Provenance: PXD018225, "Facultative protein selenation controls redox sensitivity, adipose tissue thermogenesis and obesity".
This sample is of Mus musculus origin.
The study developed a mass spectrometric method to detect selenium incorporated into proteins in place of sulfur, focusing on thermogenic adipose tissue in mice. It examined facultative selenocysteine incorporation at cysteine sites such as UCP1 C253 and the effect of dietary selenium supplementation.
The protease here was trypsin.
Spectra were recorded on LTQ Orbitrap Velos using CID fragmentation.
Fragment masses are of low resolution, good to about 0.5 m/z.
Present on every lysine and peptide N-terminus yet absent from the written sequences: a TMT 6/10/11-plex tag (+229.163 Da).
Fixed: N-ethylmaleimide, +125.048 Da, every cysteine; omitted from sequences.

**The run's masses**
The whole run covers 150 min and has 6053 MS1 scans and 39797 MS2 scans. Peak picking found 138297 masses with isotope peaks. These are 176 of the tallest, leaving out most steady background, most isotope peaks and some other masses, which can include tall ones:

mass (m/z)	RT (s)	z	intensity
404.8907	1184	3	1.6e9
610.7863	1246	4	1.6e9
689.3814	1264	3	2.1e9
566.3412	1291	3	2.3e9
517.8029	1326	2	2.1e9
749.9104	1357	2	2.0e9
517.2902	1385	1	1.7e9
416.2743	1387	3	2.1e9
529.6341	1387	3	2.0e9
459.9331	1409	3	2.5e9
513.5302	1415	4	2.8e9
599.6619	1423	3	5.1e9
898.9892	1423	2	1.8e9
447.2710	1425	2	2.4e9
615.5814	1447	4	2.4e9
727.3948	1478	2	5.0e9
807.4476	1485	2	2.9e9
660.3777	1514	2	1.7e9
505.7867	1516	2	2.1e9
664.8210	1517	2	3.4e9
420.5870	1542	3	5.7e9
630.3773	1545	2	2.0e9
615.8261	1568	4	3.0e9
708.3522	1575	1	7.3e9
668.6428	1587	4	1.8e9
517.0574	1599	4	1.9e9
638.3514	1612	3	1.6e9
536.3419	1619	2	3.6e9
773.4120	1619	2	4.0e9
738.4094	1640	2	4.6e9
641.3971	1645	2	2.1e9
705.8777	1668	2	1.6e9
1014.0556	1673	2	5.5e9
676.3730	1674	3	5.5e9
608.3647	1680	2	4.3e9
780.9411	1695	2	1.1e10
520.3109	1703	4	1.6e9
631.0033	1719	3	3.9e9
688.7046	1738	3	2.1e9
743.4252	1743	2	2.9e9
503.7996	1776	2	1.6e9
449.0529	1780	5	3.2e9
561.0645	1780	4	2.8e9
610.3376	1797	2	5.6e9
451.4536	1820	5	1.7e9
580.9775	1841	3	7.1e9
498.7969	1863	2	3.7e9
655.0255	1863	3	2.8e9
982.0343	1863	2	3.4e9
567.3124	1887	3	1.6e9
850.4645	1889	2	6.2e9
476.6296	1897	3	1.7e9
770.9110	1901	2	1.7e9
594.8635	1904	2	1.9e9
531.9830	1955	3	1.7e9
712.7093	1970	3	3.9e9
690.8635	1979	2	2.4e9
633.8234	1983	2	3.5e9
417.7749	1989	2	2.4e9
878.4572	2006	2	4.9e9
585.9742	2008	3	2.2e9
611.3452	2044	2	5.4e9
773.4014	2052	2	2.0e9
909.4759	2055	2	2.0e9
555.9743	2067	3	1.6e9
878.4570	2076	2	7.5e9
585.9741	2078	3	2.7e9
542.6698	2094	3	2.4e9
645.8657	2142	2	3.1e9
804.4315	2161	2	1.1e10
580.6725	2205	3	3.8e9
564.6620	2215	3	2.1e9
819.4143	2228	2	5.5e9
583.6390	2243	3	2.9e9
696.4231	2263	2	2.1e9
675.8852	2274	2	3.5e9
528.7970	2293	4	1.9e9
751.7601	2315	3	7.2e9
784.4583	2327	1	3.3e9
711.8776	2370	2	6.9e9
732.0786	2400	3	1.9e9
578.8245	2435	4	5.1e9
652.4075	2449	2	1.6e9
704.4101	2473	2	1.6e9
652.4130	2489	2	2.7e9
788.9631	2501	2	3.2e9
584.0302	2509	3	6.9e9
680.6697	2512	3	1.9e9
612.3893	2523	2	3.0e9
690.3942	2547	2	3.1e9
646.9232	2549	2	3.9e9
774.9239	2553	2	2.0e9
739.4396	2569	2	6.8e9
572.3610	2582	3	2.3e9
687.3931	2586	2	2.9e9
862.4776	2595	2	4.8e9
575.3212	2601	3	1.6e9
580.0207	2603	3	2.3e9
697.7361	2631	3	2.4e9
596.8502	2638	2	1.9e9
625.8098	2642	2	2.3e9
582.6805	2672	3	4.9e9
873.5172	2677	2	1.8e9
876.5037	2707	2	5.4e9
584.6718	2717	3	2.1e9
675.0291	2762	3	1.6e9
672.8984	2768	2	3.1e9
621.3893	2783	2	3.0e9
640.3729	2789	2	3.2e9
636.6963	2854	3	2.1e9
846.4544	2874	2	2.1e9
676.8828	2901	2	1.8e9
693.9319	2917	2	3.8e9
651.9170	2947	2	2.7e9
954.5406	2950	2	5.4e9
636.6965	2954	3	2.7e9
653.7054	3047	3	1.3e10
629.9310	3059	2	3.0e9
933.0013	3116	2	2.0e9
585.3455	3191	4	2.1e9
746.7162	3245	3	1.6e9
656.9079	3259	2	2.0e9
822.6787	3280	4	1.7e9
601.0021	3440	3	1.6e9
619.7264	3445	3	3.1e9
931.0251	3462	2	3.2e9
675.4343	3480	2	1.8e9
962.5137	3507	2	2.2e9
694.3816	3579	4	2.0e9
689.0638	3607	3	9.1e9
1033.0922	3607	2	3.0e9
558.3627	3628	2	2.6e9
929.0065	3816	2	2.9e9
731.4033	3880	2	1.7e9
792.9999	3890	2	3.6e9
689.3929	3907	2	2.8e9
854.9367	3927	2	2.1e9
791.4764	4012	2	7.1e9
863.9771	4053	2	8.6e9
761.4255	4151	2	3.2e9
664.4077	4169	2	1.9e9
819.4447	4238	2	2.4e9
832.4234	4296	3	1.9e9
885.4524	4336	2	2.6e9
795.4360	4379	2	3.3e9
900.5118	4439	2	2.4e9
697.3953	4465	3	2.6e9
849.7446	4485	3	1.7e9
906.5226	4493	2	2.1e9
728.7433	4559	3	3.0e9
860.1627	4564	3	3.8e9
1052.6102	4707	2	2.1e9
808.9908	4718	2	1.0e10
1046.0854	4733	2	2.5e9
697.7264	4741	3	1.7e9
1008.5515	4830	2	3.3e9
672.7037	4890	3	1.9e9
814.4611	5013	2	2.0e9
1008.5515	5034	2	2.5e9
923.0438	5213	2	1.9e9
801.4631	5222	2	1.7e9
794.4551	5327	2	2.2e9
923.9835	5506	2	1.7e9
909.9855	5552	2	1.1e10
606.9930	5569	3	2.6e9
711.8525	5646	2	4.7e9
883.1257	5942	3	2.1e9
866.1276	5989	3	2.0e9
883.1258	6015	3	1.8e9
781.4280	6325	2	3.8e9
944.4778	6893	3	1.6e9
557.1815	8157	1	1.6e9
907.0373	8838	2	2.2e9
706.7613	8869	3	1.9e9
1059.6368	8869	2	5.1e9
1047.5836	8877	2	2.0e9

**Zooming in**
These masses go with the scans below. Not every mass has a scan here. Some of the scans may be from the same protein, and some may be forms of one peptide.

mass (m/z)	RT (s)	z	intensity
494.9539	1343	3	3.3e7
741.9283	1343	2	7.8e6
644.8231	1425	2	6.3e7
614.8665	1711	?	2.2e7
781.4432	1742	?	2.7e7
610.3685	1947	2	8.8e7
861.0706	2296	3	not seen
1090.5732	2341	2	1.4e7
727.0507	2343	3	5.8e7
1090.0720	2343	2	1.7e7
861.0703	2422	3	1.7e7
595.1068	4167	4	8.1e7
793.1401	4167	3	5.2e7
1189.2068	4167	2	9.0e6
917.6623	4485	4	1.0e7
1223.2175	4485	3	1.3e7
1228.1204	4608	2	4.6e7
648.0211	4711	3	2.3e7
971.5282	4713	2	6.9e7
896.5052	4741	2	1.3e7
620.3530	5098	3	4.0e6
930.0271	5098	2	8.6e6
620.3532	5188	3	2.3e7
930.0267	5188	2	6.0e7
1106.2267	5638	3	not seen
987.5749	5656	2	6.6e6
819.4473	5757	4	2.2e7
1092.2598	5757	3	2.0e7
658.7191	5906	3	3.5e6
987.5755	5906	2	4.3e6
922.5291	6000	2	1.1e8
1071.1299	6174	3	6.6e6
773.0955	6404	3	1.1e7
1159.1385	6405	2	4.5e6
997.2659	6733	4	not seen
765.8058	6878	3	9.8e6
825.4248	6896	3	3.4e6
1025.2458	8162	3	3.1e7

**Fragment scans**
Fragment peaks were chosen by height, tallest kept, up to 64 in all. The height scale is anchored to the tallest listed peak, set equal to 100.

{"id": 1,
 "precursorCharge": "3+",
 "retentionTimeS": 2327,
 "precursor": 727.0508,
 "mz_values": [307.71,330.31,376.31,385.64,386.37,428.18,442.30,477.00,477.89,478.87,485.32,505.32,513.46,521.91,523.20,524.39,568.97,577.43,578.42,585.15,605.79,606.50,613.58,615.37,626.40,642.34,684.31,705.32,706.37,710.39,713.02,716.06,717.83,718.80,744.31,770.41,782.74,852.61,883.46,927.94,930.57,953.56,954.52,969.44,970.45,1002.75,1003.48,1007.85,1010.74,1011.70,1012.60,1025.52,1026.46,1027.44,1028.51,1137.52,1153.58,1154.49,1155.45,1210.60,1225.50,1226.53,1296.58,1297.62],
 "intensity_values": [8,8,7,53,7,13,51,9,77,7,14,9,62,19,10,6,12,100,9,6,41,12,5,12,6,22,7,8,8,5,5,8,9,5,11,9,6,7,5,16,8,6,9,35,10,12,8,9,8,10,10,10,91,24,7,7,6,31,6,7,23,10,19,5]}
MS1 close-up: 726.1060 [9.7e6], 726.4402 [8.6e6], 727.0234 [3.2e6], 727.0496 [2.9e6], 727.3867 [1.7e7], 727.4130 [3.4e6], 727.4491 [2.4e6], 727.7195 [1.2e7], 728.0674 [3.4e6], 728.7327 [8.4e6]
Identified fragments: 615.37 y_4 | 744.31 y_5 | 969.44 y_7 | 485.32 y_7 2+ | 1026.46 y_8 | 1154.49 y_9 | 1225.50 y_10 | 1296.58 y_11 | 705.32 y_12 2+ | 505.32 b_2 | 642.34 b_3 | 770.41 b_4 | 385.64 b_4 2+ | 883.46 b_5 | 442.30 b_5 2+ | 954.52 b_6 | 477.89 b_6 2+ | 1025.52 b_7 | 1153.58 b_8 | 577.43 b_8 2+ | 1210.60 b_9 | 605.79 b_9 2+ | 953.56 b_14 2+ | 1003.48 b_15 2+ | 1137.52 y_9-NH3 | 330.31 a_1 | 513.46 b_7 2+ or y_8 2+ | 970.45 y_7 isotope | 1027.44 y_8 isotope | 1155.45 y_9 isotope | 1226.53 y_10 isotope | 1297.62 y_11 isotope
Rank 1: QFHQLAAQGPQECLVR - high
Source protein: Dysferlin (Dysf, Q9ESD7)

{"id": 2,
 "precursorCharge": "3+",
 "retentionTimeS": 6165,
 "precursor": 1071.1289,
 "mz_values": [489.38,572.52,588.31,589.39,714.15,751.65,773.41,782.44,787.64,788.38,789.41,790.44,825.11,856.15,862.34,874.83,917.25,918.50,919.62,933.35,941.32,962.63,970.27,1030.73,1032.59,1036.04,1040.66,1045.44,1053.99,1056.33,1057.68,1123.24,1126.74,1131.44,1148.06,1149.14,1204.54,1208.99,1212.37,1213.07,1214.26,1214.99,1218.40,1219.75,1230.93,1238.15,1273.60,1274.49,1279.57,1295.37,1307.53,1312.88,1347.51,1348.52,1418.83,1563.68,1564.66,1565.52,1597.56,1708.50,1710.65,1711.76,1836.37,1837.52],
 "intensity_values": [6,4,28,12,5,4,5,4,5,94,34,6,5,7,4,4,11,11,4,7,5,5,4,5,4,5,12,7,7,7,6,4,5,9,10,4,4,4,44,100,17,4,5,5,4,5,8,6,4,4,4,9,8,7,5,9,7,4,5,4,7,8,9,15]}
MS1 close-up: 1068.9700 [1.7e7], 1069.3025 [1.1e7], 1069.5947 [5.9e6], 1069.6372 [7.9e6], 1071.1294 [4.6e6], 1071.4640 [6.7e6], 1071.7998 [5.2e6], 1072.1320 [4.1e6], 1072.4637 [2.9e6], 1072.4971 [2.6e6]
Identified fragments: 788.38 y_4 | 1045.44 y_6 | 1273.60 y_7 | 933.35 y_11 2+ | 1040.66 y_13 2+ | 1312.88 y_17 2+ | 588.31 b_3 | 1131.44 b_7 | 1218.40 b_8 | 1347.51 b_9 | 1563.68 b_11 | 782.44 b_11 2+ | 1710.65 b_12 | 1148.06 b_15 2+ | 1212.37 b_16 2+ | 773.41 b_11-H2O 2+ | 589.39 b_3 isotope | 789.41 y_4 isotope | 1274.49 y_7 isotope | 1348.52 b_9 isotope | 1564.66 b_11 isotope | 1711.76 b_12 isotope
Rank 1: QMVPCSMSESEFCCQEPCSK - high
Source protein: NFX1-type zinc finger-containing protein 1 (Znfx1, Q8R151)

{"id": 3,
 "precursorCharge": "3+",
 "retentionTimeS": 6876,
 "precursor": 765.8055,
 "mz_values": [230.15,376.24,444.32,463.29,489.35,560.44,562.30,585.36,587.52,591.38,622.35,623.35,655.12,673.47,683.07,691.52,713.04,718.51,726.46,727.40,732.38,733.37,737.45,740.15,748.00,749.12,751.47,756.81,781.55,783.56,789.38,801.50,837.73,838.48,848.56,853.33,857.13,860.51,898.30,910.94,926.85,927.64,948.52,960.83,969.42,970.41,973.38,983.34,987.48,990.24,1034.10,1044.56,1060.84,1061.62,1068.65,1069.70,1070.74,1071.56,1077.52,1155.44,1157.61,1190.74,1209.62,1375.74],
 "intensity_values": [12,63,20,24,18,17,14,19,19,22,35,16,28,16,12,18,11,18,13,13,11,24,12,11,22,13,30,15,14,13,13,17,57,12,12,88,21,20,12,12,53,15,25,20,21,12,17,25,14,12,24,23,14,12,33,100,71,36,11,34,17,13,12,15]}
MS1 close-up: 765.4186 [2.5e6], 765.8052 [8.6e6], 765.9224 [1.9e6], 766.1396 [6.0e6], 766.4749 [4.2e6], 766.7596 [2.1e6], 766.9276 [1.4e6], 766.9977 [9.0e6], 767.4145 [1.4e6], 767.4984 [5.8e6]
Identified fragments: 376.24 y_1 | 622.35 y_3 | 737.45 y_4 | 655.12 y_7 2+ | 748.00 y_9 2+ | 853.33 y_11 2+ | 926.85 y_12 2+ | 983.34 y_13 2+ | 444.32 b_2 | 591.38 b_3 | 801.50 b_5 | 987.48 b_7 | 837.73 b_11 2+ | 910.94 b_12 2+ | 960.83 b_13 2+ | 783.56 b_5-H2O | 623.35 y_3 isotope
Rank 1: TIFPLGELTKDFVK - high
Source protein: Mitochondrial tRNA-specific 2-thiouridylase 1 (Trmu, Q9DAT5)

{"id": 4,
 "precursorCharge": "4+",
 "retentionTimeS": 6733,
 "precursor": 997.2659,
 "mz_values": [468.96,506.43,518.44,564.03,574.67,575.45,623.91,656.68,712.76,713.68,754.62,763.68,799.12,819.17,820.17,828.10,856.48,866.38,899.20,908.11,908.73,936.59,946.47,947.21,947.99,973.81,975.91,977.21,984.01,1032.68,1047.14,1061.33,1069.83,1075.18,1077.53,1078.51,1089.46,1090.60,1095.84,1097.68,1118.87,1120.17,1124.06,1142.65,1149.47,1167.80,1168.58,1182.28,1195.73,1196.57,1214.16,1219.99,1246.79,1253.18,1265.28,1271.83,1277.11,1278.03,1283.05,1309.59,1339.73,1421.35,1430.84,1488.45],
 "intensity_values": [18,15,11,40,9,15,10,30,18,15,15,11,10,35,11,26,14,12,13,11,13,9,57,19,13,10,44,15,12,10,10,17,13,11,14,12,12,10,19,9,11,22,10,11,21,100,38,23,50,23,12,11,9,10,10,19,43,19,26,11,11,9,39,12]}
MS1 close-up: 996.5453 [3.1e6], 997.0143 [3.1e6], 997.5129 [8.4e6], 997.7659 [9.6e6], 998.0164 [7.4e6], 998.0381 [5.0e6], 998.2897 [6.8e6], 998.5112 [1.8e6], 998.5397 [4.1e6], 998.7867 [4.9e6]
Identified fragments: 1149.47 y_9 | 575.45 y_9 2+ | 1309.59 y_18 2+ | 1430.84 y_20 2+ | 1488.45 y_21 2+ | 506.43 b_5 2+ | 564.03 b_6 2+ | 799.12 b_9 2+ | 946.47 b_17 3+
Rank 1: VLPKDDIECPLGWKWEDEEWSTDLNR - fairly high
Source protein: Dysferlin (Dysf, Q9ESD7)

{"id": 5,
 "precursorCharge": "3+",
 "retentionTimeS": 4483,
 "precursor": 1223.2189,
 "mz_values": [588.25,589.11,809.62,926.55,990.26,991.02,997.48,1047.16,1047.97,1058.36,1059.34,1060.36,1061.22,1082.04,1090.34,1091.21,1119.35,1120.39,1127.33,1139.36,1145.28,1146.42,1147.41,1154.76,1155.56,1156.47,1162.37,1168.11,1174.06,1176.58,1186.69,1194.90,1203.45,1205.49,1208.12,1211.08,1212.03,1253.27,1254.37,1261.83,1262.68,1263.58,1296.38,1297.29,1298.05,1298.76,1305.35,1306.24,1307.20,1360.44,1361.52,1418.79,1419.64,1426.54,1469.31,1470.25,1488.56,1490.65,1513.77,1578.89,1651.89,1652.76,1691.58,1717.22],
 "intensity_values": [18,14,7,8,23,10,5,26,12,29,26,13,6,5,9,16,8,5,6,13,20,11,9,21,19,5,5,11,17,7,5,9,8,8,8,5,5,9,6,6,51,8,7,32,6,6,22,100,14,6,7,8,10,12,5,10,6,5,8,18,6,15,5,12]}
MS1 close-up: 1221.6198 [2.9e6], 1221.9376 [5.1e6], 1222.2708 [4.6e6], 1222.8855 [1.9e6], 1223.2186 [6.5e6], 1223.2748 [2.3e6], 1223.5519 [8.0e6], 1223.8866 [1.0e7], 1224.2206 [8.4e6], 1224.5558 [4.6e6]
Identified fragments: 1058.36 y_9 | 1145.28 y_10 | 1360.44 y_12 | 1488.56 y_14 | 588.25 b_6 2+ | 990.26 b_13 2+ | 1047.16 b_14 2+ | 1090.34 b_15 2+ | 1119.35 b_16 2+ | 1154.76 b_17 2+ | 1418.79 b_22 2+ | 1469.31 b_23 2+ | 1651.89 b_26 2+ | 1127.33 y_10-H2O | 1253.27 b_19-H2O 2+ | 1146.42 y_10 isotope
Rank 1: EGSWEKPNDDSFQNSGAQSSPETSMFESM - fairly high
Source protein: Tudor and KH domain containing protein (Tdrkh, A0A0G2JE08)

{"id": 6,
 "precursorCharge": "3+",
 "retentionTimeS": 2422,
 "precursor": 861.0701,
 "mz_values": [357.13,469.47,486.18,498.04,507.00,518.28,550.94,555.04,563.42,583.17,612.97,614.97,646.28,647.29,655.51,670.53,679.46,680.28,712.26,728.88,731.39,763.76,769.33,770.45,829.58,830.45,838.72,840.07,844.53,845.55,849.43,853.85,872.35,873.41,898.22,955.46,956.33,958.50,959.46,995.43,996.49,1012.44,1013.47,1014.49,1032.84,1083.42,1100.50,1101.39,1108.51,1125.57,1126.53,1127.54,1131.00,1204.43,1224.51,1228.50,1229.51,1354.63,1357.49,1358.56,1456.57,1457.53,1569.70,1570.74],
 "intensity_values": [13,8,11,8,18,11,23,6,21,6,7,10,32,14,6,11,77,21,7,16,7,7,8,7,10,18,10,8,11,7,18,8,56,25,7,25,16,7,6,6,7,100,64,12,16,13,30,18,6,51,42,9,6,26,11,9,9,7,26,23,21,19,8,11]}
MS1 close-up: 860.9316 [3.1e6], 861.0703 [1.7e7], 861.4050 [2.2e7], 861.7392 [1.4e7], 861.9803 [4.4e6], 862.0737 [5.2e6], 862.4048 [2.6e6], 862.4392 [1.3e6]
Identified fragments: 518.28 y_4 | 655.51 y_5 | 769.33 y_6 | 955.46 y_8 | 1012.44 y_9 | 507.00 y_9 2+ | 1125.57 y_10 | 563.42 y_10 2+ | 1224.51 y_11 | 612.97 y_11 2+ | 646.28 b_3 | 872.35 b_5 | 1100.50 b_6 | 550.94 b_6 2+ | 1228.50 b_7 | 614.97 b_7 2+ | 1357.49 b_8 | 679.46 b_8 2+ | 1456.57 b_9 | 728.88 b_9 2+ | 1569.70 b_10 | 1032.84 b_15 2+ | 1204.43 b_18 2+ | 995.43 y_9-NH3 | 1108.51 y_10-NH3 | 1083.42 b_16 2+ or b_6-NH3 | 647.29 b_3 isotope | 873.41 b_5 isotope | 956.33 y_8 isotope | 1013.47 y_9 isotope | 1101.39 b_6 isotope | 1126.53 y_10 isotope | 1358.56 b_8 isotope | 1457.53 b_9 isotope
Rank 1: STCPECQEVIGGENHTLER - high
Source protein: NFX1-type zinc finger-containing protein 1 (Znfx1, Q8R151)

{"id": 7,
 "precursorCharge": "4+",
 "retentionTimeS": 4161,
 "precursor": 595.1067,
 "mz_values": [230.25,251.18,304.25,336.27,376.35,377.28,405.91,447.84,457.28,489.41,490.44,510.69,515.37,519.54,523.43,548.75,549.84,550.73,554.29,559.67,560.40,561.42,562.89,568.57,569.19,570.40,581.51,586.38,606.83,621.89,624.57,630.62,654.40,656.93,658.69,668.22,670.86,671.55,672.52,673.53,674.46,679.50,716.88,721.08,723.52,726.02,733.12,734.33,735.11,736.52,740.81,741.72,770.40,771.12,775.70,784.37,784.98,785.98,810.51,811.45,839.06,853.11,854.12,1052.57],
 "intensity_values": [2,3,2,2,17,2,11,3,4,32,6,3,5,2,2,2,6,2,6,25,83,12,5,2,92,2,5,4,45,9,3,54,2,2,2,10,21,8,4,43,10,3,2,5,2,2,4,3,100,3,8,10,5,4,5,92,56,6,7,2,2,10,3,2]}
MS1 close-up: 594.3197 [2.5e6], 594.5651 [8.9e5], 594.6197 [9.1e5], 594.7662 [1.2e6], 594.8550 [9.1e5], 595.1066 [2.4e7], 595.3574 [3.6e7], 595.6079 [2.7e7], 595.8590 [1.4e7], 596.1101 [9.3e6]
Identified fragments: 376.35 y_1 | 489.41 y_2 | 560.40 y_3 | 673.53 y_4 | 810.51 y_5 | 405.91 y_5 2+ | 519.54 y_7 2+ | 733.12 y_11 2+ | 621.89 y_14 3+ | 515.37 b_3 | 671.55 b_4 | 457.28 b_6 2+ | 549.84 b_8 2+ | 670.86 b_10 2+ | 735.11 b_11 2+ | 853.11 b_13 2+ | 569.19 b_13 3+ | 630.62 b_15 3+ | 668.22 b_16 3+ | 606.83 b_9 2+ or b_14 3+ | 784.37 b_12 2+ or b_5 | 377.28 y_1 isotope | 490.44 y_2 isotope | 561.42 y_3 isotope | 672.52 b_4 isotope | 674.46 y_4 isotope | 811.45 y_5 isotope
Rank 1: VADRLEANLEQVHLALK - high
Source protein: Dysferlin (Dysf, Q9ESD7)

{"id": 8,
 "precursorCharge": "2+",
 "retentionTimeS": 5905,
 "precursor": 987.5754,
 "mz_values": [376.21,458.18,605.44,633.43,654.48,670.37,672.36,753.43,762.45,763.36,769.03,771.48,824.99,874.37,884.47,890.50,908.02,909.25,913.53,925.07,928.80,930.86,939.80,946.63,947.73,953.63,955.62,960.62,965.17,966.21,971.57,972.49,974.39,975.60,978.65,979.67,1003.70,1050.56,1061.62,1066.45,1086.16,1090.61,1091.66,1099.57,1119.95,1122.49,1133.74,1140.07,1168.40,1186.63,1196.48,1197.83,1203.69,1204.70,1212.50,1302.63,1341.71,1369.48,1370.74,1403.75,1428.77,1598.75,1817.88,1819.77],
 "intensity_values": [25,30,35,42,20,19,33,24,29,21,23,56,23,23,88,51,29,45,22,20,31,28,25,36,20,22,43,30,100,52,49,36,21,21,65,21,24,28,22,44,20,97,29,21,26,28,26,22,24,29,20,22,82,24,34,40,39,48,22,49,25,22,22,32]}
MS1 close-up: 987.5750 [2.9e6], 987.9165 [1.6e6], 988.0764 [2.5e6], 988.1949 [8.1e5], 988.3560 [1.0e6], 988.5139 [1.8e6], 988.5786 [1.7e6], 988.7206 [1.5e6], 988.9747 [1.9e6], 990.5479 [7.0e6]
Identified fragments: 376.21 y_1 | 633.43 y_4 | 762.45 y_5 | 890.50 y_6 | 1003.70 y_7 | 1090.61 y_8 | 1203.69 y_9 | 1302.63 y_10 | 1403.75 y_11 | 458.18 b_1 | 672.36 b_3 | 771.48 b_4 | 884.47 b_5 | 971.57 b_6 | 1341.71 b_9 | 1428.77 b_10 | 1598.75 b_12 | 1186.63 y_9-NH3 | 753.43 b_4-H2O | 978.65 parent-H2O 2+ | 972.49 b_6 isotope | 1091.66 y_8 isotope | 1204.70 y_9 isotope
Rank 1: CLTVLSLQESGLK - high
Source protein: Filamin-B (Flnb, Q80X90)

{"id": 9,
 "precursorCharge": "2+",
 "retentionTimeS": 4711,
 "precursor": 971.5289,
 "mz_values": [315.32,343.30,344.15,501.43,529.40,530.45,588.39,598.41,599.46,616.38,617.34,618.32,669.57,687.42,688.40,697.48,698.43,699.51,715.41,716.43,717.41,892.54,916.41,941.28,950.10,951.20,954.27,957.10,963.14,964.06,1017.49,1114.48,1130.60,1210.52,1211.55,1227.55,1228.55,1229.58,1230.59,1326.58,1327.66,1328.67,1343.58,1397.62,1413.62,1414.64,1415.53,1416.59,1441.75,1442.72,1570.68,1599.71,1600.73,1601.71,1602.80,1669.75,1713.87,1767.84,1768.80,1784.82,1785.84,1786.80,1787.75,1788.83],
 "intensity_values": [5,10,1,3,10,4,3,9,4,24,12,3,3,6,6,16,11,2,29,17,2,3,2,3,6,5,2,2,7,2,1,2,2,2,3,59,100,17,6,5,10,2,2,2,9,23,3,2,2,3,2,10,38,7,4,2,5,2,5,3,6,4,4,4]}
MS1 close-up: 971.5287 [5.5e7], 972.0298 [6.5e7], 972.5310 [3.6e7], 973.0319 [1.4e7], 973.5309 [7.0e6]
Identified fragments: 1227.55 y_10 | 1326.58 y_11 | 1413.62 y_12 | 1599.71 y_13 | 343.30 b_1 | 529.40 b_2 | 616.38 b_3 | 715.41 b_4 | 1114.48 b_8 | 1441.75 b_10 | 1767.84 b_13 | 1210.52 y_10-NH3 | 598.41 b_3-H2O | 697.48 b_4-H2O | 315.32 a_1 | 588.39 a_3 | 687.42 a_4 | 530.45 b_2 isotope | 599.46 b_3-H2O isotope | 617.34 b_3 isotope | 716.43 b_4 isotope
Rank 1: IWSVPNTSCVQVVR - high
Source protein: Pre-mRNA-processing factor 19 (Prpf19, Q99KP6)

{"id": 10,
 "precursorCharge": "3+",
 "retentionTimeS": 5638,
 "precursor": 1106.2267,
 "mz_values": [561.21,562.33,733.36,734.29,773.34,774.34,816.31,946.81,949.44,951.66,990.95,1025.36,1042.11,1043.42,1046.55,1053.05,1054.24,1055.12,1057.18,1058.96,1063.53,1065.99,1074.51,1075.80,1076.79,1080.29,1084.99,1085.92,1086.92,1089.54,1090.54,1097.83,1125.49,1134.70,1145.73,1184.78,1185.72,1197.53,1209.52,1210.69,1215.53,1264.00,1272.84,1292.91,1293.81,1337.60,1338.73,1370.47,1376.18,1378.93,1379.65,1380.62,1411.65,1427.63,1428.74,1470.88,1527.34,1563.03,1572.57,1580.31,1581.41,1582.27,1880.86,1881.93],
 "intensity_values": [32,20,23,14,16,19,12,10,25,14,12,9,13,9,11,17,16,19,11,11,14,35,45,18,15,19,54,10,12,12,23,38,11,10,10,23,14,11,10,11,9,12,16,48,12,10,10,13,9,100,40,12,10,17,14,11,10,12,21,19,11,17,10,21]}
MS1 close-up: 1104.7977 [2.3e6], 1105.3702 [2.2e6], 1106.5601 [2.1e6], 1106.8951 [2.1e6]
Identified fragments: 561.21 y_5 | 773.34 y_7 | 1427.63 y_11 | 990.95 y_17 2+ | 1184.78 y_20 2+ | 1292.91 y_22 2+ | 1470.88 y_25 2+ | 733.36 b_4 | 949.44 b_6 | 1209.52 b_8 | 1337.60 b_9 | 1272.84 b_19 2+ | 1378.93 b_21 2+ | 1063.53 b_7-NH3 | 1084.99 b_18-H2O 2+ | 816.31 y_13 2+ or b_5-H2O | 734.29 b_4 isotope | 1338.73 b_9 isotope | 1428.74 y_11 isotope
Rank 1: FLQDTDMEQGFSGGFPISKPDGISER - fairly high
Source protein: Zinc finger protein 655 (Znf655, Q9CZP3)

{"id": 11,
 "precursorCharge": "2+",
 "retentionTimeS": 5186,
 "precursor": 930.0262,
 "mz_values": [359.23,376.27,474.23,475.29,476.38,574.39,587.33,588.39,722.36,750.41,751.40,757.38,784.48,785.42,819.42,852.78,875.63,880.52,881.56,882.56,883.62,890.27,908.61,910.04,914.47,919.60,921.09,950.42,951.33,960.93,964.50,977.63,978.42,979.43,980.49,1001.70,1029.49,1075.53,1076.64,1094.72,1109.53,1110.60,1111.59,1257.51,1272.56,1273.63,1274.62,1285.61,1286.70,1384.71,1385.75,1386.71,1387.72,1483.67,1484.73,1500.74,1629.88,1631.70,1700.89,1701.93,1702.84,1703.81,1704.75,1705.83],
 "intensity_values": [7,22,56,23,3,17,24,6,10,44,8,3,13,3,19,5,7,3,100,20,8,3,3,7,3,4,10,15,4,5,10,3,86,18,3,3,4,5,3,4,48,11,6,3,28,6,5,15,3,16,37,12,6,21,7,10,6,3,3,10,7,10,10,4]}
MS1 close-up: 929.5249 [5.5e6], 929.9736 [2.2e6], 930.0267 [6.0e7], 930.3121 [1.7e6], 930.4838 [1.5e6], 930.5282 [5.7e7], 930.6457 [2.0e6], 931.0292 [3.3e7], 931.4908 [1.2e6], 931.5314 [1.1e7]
Identified fragments: 376.27 y_1 | 475.29 y_2 | 574.39 y_3 | 784.48 y_5 | 881.56 y_6 | 1109.53 y_7 | 1272.56 y_8 | 1385.75 y_9 | 1500.74 y_10 | 474.23 b_2 | 587.33 b_3 | 750.41 b_4 | 978.42 b_5 | 1075.53 b_6 | 1285.61 b_8 | 1384.71 b_9 | 1483.67 b_10 | 722.36 a_4 | 950.42 a_5 | 921.09 parent-H2O 2+ | 476.38 y_2 isotope | 588.39 b_3 isotope | 751.40 b_4 isotope | 785.42 y_5 isotope | 882.56 y_6 isotope | 979.43 b_5 isotope | 1076.64 b_6 isotope | 1110.60 y_7 isotope | 1273.63 y_8 isotope | 1286.70 b_8 isotope | 1386.71 y_9 isotope | 1484.73 b_10 isotope
Rank 1: EDLYCPPIVVK - high
Source protein: Dysferlin (Dysf, Q9ESD7)

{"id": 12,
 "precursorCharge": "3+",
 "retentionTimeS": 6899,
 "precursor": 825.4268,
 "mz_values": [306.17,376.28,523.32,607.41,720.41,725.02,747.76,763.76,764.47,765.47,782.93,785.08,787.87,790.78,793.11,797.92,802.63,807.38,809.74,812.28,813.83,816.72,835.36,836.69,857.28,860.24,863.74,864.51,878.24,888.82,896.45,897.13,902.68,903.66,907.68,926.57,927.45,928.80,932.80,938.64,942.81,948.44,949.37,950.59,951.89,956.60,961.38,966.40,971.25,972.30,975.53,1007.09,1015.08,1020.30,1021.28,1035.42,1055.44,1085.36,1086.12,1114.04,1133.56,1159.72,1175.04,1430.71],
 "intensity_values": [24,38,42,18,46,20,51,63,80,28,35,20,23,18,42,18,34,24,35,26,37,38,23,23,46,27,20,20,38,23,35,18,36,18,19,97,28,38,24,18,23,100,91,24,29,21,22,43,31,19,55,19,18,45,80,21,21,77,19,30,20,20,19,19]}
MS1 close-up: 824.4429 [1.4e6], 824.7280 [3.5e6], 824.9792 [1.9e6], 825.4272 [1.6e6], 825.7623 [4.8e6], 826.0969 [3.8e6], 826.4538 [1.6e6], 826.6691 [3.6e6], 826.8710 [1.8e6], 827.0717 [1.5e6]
Identified fragments: 306.17 y_2 | 720.41 y_5 | 857.28 y_6 | 1020.30 y_7 | 1133.56 y_8 | 763.76 y_12 2+ | 835.36 b_4 | 948.44 b_5 | 809.74 b_11 2+ | 878.24 b_12 2+ | 971.25 b_13 2+ | 1085.36 b_15 2+ | 807.38 a_4 | 607.41 b_8 2+ or b_3
Rank 1: TYICLPPAQLYHWVEMR - high
Source protein: Optic atrophy 3 protein homolog (Opa3, Q505D7)

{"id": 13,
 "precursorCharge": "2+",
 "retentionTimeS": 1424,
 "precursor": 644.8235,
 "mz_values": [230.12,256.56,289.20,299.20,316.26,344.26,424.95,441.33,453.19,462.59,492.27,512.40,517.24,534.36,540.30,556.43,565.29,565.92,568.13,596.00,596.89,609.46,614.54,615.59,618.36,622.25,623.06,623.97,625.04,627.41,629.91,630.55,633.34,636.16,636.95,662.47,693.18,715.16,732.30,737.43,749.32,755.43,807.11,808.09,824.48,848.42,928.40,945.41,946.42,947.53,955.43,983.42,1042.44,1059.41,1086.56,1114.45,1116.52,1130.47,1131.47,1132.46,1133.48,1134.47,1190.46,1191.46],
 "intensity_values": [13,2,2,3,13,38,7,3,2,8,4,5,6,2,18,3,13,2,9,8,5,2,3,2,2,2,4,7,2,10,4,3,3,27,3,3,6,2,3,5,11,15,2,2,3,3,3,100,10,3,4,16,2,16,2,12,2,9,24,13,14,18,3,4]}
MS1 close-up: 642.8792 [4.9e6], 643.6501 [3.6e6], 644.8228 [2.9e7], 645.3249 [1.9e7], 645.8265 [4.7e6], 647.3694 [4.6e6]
Identified fragments: 534.36 y_3 | 749.32 y_5 | 848.42 y_6 | 945.41 y_7 | 344.26 b_1 | 441.33 b_2 | 540.30 b_3 | 627.41 b_4 | 755.43 b_5 | 983.42 b_6 | 1114.45 b_7 | 289.20 y_2-NH3 | 517.24 y_3-NH3 | 732.30 y_5-NH3 | 928.40 y_7-NH3 | 609.46 b_4-H2O | 737.43 b_5-H2O | 316.26 a_1 | 512.40 a_3 | 955.43 a_6 | 1086.56 a_7 | 946.42 y_7 isotope
Rank 1: NPVSQCMR - high
Source protein: TAR DNA-binding protein 43 (Tardbp, Q921F2)

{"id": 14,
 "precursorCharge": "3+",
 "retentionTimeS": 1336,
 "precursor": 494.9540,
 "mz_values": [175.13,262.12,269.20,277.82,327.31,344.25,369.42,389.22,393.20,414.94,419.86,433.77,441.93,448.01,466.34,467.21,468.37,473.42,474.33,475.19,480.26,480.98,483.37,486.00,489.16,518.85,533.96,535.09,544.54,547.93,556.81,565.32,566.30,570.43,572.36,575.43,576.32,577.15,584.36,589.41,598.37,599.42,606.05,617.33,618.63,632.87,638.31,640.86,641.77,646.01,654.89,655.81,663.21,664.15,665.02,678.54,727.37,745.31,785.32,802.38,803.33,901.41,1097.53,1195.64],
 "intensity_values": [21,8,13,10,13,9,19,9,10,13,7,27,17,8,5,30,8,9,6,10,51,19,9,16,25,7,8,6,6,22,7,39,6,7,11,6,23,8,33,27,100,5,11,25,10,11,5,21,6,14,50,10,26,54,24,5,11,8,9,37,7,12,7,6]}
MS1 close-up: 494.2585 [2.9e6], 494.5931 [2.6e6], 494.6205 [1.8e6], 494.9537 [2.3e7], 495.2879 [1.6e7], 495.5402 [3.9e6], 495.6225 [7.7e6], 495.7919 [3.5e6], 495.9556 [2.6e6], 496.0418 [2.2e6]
Identified fragments: 175.13 y_1 | 389.22 y_3 | 617.33 y_4 | 745.31 y_5 | 802.38 y_6 | 901.41 y_7 | 1097.53 y_9 | 483.37 b_2 | 433.77 b_6 2+ | 547.93 b_7 2+ | 1195.64 b_8 | 598.37 b_8 2+ | 654.89 b_9 2+ | 785.32 y_6-NH3 | 466.34 b_2-NH3 | 565.32 b_3-NH3 | 589.41 b_8-H2O 2+ | 646.01 b_9-H2O 2+ | 489.16 parent-H2O 3+ | 566.30 b_3-NH3 isotope | 803.33 y_6 isotope
Rank 1: RPVVGQCTIR - high
Source protein: Dysferlin (Dysf, Q9ESD7)

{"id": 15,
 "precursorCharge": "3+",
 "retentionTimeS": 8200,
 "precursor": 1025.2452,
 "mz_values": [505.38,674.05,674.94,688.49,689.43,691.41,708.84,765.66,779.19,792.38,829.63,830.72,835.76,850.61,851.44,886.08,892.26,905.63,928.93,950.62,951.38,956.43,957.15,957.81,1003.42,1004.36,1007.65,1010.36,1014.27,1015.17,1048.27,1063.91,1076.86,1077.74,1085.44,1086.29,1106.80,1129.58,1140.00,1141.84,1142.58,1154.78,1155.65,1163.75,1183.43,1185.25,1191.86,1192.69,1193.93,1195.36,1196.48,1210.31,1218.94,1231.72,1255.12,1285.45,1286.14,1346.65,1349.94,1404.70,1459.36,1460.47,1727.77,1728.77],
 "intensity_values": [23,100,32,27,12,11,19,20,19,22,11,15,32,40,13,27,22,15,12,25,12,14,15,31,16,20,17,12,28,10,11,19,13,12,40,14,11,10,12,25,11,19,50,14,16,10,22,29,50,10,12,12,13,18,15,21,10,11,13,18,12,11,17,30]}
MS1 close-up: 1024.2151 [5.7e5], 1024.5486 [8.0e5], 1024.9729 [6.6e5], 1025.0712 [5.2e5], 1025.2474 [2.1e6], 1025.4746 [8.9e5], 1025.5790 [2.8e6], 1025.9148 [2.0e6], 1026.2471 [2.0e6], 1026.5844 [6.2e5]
Identified fragments: 505.38 y_2 | 691.41 y_4 | 792.38 y_5 | 905.63 y_6 | 1404.70 y_10 | 1193.93 y_16 2+ | 688.49 b_4 | 1231.72 b_6 | 1346.65 b_7 | 674.05 b_7 2+ | 779.19 b_9 2+ | 835.76 b_10 2+ | 892.26 b_11 2+ | 1085.44 b_14 2+ | 1141.84 b_15 2+ | 1285.45 b_18 2+ | 1349.94 b_19 2+ | 1183.43 b_16-H2O 2+ | 1218.94 b_17-H2O 2+ | 689.43 b_4 isotope
Rank 1: PVFDWKDPLILEEQLTADEK - high
Source protein: Glutaryl-CoA dehydrogenase, mitochondrial (Gcdh, Q60759)

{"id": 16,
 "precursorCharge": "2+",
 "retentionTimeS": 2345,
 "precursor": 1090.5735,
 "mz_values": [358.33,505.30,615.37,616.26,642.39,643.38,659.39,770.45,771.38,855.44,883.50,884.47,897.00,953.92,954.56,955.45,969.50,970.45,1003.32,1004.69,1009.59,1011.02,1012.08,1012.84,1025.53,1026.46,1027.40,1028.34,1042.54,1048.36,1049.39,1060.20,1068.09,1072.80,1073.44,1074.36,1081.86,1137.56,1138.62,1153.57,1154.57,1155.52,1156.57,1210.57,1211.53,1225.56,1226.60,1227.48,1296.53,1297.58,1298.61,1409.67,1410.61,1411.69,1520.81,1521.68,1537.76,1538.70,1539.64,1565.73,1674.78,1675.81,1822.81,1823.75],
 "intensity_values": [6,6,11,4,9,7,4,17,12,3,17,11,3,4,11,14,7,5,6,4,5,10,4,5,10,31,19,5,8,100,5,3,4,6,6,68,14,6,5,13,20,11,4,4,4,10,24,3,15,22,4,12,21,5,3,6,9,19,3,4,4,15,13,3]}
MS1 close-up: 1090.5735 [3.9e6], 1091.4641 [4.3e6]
Identified fragments: 615.37 y_4 | 969.50 y_7 | 1026.46 y_8 | 1154.57 y_9 | 1225.56 y_10 | 1296.53 y_11 | 1409.67 y_12 | 1537.76 y_13 | 1674.78 y_14 | 358.33 b_1 | 505.30 b_2 | 642.39 b_3 | 770.45 b_4 | 883.50 b_5 | 954.56 b_6 | 1025.53 b_7 | 1153.57 b_8 | 1210.57 b_9 | 897.00 b_13 2+ | 1009.59 y_8-NH3 | 1137.56 y_9-NH3 | 1520.81 y_13-NH3 | 1081.86 parent-NH3 2+ | 616.26 y_4 isotope | 884.47 b_5 isotope | 970.45 y_7 isotope | 1027.40 y_8 isotope | 1138.62 y_9-NH3 isotope | 1155.52 y_9 isotope | 1211.53 b_9 isotope
Rank 1: QFHQLAAQGPQECLVR at M+1 - high
Source protein: Dysferlin (Dysf, Q9ESD7)

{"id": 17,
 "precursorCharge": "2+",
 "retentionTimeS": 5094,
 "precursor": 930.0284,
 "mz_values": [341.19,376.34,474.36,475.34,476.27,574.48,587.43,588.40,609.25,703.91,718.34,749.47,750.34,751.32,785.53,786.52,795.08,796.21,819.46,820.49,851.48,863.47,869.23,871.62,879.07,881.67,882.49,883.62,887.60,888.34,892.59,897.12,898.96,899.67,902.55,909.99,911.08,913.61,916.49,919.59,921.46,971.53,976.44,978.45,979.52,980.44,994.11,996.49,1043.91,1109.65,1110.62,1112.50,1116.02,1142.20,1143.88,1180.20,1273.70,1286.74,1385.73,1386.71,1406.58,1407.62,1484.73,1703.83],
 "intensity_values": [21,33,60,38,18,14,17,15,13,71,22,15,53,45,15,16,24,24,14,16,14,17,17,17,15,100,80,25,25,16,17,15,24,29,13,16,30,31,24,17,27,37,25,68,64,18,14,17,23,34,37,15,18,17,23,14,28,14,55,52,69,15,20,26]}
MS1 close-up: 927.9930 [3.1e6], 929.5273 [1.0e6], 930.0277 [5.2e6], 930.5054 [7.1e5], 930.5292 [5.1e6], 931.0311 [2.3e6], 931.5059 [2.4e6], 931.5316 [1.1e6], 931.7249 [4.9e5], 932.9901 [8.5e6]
Same precursor as scan 11, but 2 min earlier. Recurring here: scan 11's b_3, b_4, b_5, y_1, y_3, y_6, y_7 and y_9.
Identified fragments: 376.34 y_1 | 574.48 y_3 | 881.67 y_6 | 1109.65 y_7 | 1385.73 y_9 | 474.36 b_2 | 587.43 b_3 | 750.34 b_4 | 978.45 b_5 | 1386.71 y_9 isotope
Rank 1: EDLYCPPIVVK - high
Source protein: Dysferlin (Dysf, Q9ESD7)

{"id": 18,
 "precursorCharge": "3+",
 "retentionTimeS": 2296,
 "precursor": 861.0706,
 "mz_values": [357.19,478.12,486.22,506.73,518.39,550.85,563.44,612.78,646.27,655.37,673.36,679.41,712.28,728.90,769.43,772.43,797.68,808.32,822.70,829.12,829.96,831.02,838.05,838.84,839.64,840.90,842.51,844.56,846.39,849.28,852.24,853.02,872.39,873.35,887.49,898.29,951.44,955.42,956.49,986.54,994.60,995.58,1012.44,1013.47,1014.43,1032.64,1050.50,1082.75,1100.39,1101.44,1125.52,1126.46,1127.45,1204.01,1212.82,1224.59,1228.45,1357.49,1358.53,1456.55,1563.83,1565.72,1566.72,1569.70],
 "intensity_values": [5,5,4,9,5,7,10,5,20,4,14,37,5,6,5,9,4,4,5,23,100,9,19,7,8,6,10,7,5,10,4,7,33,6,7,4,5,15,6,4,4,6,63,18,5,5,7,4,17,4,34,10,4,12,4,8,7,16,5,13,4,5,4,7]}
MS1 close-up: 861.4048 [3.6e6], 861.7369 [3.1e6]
Same precursor as scan 6, but 2 min earlier. The peaks in common include scan 6's y_6, y_8, y_9, y_9 2+, y_10, y_10 2+, y_11 and y_11 2+.
Identified fragments: 518.39 y_4 | 655.37 y_5 | 769.43 y_6 | 955.42 y_8 | 1012.44 y_9 | 506.73 y_9 2+ | 1125.52 y_10 | 563.44 y_10 2+ | 1224.59 y_11 | 612.78 y_11 2+ | 646.27 b_3 | 872.39 b_5 | 1100.39 b_6 | 1228.45 b_7 | 1357.49 b_8 | 679.41 b_8 2+ | 1456.55 b_9 | 728.90 b_9 2+ | 1569.70 b_10 | 842.51 b_12 2+ | 1032.64 b_15 2+ | 1204.01 b_18 2+ | 846.39 y_14-H2O 2+ | 873.35 b_5 isotope | 956.49 y_8 isotope | 1013.47 y_9 isotope | 1101.44 b_6 isotope | 1126.46 y_10 isotope | 1358.53 b_8 isotope
Rank 1: STCPECQEVIGGENHTLER - high
Source protein: NFX1-type zinc finger-containing protein 1 (Znfx1, Q8R151)

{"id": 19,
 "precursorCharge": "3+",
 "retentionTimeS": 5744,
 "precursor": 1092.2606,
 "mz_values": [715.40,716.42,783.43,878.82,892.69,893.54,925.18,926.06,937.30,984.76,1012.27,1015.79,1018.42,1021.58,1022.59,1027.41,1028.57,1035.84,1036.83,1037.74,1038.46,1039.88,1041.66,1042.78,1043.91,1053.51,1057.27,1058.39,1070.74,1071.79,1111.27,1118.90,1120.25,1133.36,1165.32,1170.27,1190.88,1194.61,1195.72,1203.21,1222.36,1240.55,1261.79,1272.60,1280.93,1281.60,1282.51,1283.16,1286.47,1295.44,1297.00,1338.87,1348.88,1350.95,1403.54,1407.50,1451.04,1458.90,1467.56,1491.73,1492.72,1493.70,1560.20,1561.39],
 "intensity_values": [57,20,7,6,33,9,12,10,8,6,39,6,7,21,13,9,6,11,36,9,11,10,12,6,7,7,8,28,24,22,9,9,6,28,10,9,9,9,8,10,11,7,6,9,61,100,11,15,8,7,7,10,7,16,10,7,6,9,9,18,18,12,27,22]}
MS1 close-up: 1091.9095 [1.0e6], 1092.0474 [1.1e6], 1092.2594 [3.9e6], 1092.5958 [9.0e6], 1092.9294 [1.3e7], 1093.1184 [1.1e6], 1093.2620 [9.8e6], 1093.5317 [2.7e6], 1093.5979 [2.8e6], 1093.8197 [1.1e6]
Identified fragments: 937.30 y_6 | 1036.83 y_7 | 1194.61 y_9 | 1491.73 y_12 | 925.18 y_13 2+ | 1280.93 y_19 2+ | 715.40 b_4 | 1012.27 b_7 | 1240.55 b_8 | 984.76 b_13 2+ | 1120.25 b_16 2+ | 1111.27 b_16-H2O 2+ | 892.69 b_11 2+ or y_20 3+ | 716.42 b_4 isotope | 1037.74 y_7 isotope | 1195.72 y_9 isotope | 1492.72 y_12 isotope
Rank 1: IQEDPSLCGEKPSISAVTMELSK - fairly high
Source protein: COMM domain-containing protein 9 (Commd9, Q8K2Q0)

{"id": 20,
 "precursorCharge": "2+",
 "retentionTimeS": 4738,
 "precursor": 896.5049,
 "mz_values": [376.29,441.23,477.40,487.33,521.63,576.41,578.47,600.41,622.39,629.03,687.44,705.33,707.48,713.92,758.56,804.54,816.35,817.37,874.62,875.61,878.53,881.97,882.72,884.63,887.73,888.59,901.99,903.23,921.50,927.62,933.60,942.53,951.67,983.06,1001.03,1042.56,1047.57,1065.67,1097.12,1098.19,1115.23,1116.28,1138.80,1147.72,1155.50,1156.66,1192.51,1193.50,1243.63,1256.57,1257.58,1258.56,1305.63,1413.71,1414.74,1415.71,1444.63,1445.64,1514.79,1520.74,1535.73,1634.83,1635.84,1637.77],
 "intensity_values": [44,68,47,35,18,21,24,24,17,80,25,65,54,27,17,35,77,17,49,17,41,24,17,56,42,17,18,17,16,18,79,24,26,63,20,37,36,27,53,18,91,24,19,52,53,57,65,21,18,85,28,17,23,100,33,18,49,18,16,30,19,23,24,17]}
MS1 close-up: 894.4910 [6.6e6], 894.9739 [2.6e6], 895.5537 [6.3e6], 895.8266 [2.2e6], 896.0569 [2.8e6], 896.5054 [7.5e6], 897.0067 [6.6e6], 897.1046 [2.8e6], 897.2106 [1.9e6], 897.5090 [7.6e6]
Identified fragments: 1192.51 y_10 | 487.33 b_3 | 600.41 b_4 | 758.56 b_6 | 921.50 b_7 | 1520.74 b_12 | 1305.63 y_11 or b_10-NH3 | 887.73 parent-H2O 2+ | 1193.50 y_10 isotope
Rank 1: GSLIGTYWNTVVPR - medium
Source protein: MKIAA0297 protein (Tecpr2, Q6ZQE1), if the peptide is right

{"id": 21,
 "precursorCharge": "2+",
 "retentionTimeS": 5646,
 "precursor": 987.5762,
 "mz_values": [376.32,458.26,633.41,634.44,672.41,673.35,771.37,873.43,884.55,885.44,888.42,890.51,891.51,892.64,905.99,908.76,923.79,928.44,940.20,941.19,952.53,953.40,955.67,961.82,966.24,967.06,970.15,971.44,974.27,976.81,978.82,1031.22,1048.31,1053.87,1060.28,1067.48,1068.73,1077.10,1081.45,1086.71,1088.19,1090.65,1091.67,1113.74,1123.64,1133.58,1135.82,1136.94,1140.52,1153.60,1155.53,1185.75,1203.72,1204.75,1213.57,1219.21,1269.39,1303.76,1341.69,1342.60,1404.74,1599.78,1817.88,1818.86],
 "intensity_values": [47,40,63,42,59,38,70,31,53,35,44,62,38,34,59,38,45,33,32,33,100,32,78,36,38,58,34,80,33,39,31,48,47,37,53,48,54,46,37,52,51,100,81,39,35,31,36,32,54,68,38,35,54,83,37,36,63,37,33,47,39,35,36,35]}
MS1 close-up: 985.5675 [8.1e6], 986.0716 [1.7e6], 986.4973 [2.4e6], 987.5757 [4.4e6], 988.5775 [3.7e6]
The same precursor as scan 8, but 4 min earlier. Recurring here: that scan's b_4, b_5, b_9, y_1, y_4, y_6, y_8 and y_9.
Identified fragments: 376.32 y_1 | 633.41 y_4 | 890.51 y_6 | 1090.65 y_8 | 1203.72 y_9 | 458.26 b_1 | 672.41 b_3 | 771.37 b_4 | 884.55 b_5 | 1341.69 b_9 | 978.82 parent-H2O 2+ | 885.44 b_5 isotope | 891.51 y_6 isotope | 1091.67 y_8 isotope
Rank 1: CLTVLSLQESGLK - high
Source protein: Filamin-B (Flnb, Q80X90)

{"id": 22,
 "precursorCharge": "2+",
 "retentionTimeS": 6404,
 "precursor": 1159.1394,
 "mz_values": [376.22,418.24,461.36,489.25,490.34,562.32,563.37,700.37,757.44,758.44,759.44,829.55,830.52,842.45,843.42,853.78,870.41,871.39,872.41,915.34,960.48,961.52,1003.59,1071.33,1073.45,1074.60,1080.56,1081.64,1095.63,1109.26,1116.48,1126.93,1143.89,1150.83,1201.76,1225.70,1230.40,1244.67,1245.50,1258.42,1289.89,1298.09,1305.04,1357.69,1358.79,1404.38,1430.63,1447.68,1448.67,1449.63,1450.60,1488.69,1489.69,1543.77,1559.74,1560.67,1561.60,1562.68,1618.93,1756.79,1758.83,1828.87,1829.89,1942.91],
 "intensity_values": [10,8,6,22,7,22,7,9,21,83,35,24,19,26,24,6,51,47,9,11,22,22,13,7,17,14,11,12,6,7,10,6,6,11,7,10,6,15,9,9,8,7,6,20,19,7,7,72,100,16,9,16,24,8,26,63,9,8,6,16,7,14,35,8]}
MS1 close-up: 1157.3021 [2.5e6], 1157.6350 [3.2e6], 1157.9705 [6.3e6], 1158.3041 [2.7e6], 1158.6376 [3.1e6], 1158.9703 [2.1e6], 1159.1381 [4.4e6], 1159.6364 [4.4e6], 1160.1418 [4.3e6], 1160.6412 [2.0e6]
Identified fragments: 376.22 y_1 | 562.32 y_2 | 758.44 y_4 | 829.55 y_5 | 960.48 y_6 | 1073.45 y_7 | 1447.68 y_10 | 1560.67 y_11 | 1828.87 y_14 | 418.24 b_2 | 489.25 b_3 | 700.37 b_5 | 757.44 b_6 | 870.41 b_7 | 1081.64 b_9 | 1244.67 b_10 | 1357.69 b_11 | 1488.69 b_12 | 1559.74 b_13 | 1430.63 y_10-NH3 | 1543.77 y_11-NH3 | 461.36 a_3 | 842.45 a_7 | 490.34 b_3 isotope | 563.37 y_2 isotope | 759.44 y_4 isotope | 1074.60 y_7 isotope | 1245.50 b_10 isotope | 1358.79 b_11 isotope | 1561.60 y_11 isotope
Rank 1: GMAPNGLPNYIMAPVWK - high
Source protein: General transcription factor 3C polypeptide 2 (Gtf3c2, Q8BL74)

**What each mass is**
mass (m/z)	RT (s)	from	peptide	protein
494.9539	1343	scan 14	RPVVGQCTIR	Dysf
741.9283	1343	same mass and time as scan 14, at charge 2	RPVVGQCTIR	Dysf
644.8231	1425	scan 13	NPVSQCMR	Tardbp
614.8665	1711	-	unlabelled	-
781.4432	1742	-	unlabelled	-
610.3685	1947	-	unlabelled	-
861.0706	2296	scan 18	STCPECQEVIGGENHTLER	Znfx1
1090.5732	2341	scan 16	QFHQLAAQGPQECLVR at M+1	Dysf
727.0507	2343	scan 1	QFHQLAAQGPQECLVR	Dysf
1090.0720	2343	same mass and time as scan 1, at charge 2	QFHQLAAQGPQECLVR	Dysf
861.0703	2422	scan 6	STCPECQEVIGGENHTLER	Znfx1
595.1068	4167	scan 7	VADRLEANLEQVHLALK	Dysf
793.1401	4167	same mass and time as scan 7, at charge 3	VADRLEANLEQVHLALK	Dysf
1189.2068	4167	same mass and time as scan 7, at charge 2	VADRLEANLEQVHLALK	Dysf
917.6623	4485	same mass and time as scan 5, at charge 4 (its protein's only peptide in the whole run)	EGSWEKPNDDSFQNSGAQSSPETSMFESM	Tdrkh (rests on one peptide)
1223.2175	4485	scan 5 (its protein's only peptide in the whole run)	EGSWEKPNDDSFQNSGAQSSPETSMFESM	Tdrkh (rests on one peptide)
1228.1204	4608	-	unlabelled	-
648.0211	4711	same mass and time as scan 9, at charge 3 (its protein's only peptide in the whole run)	IWSVPNTSCVQVVR	Prpf19 (rests on one peptide)
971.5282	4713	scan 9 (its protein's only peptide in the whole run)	IWSVPNTSCVQVVR	Prpf19 (rests on one peptide)
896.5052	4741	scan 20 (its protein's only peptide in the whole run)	GSLIGTYWNTVVPR (uncertain)	Tecpr2, if the peptide is right (rests on one peptide)
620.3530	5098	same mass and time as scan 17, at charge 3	EDLYCPPIVVK	Dysf
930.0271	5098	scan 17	EDLYCPPIVVK	Dysf
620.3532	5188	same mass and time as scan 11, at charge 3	EDLYCPPIVVK	Dysf
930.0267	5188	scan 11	EDLYCPPIVVK	Dysf
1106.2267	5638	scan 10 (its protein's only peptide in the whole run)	FLQDTDMEQGFSGGFPISKPDGISER	Znf655 (rests on one peptide)
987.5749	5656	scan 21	CLTVLSLQESGLK	Flnb
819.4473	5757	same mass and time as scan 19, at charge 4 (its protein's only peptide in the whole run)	IQEDPSLCGEKPSISAVTMELSK	Commd9 (rests on one peptide)
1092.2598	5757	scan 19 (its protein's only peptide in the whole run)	IQEDPSLCGEKPSISAVTMELSK	Commd9 (rests on one peptide)
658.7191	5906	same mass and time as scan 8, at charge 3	CLTVLSLQESGLK	Flnb
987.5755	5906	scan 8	CLTVLSLQESGLK	Flnb
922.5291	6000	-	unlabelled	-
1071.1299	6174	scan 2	QMVPCSMSESEFCCQEPCSK	Znfx1
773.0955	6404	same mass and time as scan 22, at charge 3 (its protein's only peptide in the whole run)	GMAPNGLPNYIMAPVWK	Gtf3c2 (rests on one peptide)
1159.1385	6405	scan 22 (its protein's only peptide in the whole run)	GMAPNGLPNYIMAPVWK	Gtf3c2 (rests on one peptide)
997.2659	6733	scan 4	VLPKDDIECPLGWKWEDEEWSTDLNR	Dysf
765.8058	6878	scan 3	TIFPLGELTKDFVK	Trmu
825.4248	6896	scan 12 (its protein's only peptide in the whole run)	TYICLPPAQLYHWVEMR	Opa3 (rests on one peptide)
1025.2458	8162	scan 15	PVFDWKDPLILEEQLTADEK	Gcdh

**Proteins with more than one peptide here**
- Scans 1, 4, 7, 11, 14, 16 and 17: 5 peptides of Dysferlin (Dysf, Q9ESD7). These scans cover residues 691-707, 990-1015, 1404-1414, 1424-1433 and 1576-1591 of its 2090 residues.
- Scans 2, 6 and 18: 2 peptides of NFX1-type zinc finger-containing protein 1 (Znfx1, Q8R151). These scans cover residues 1352-1371 and 1858-1876 of its 1909 residues.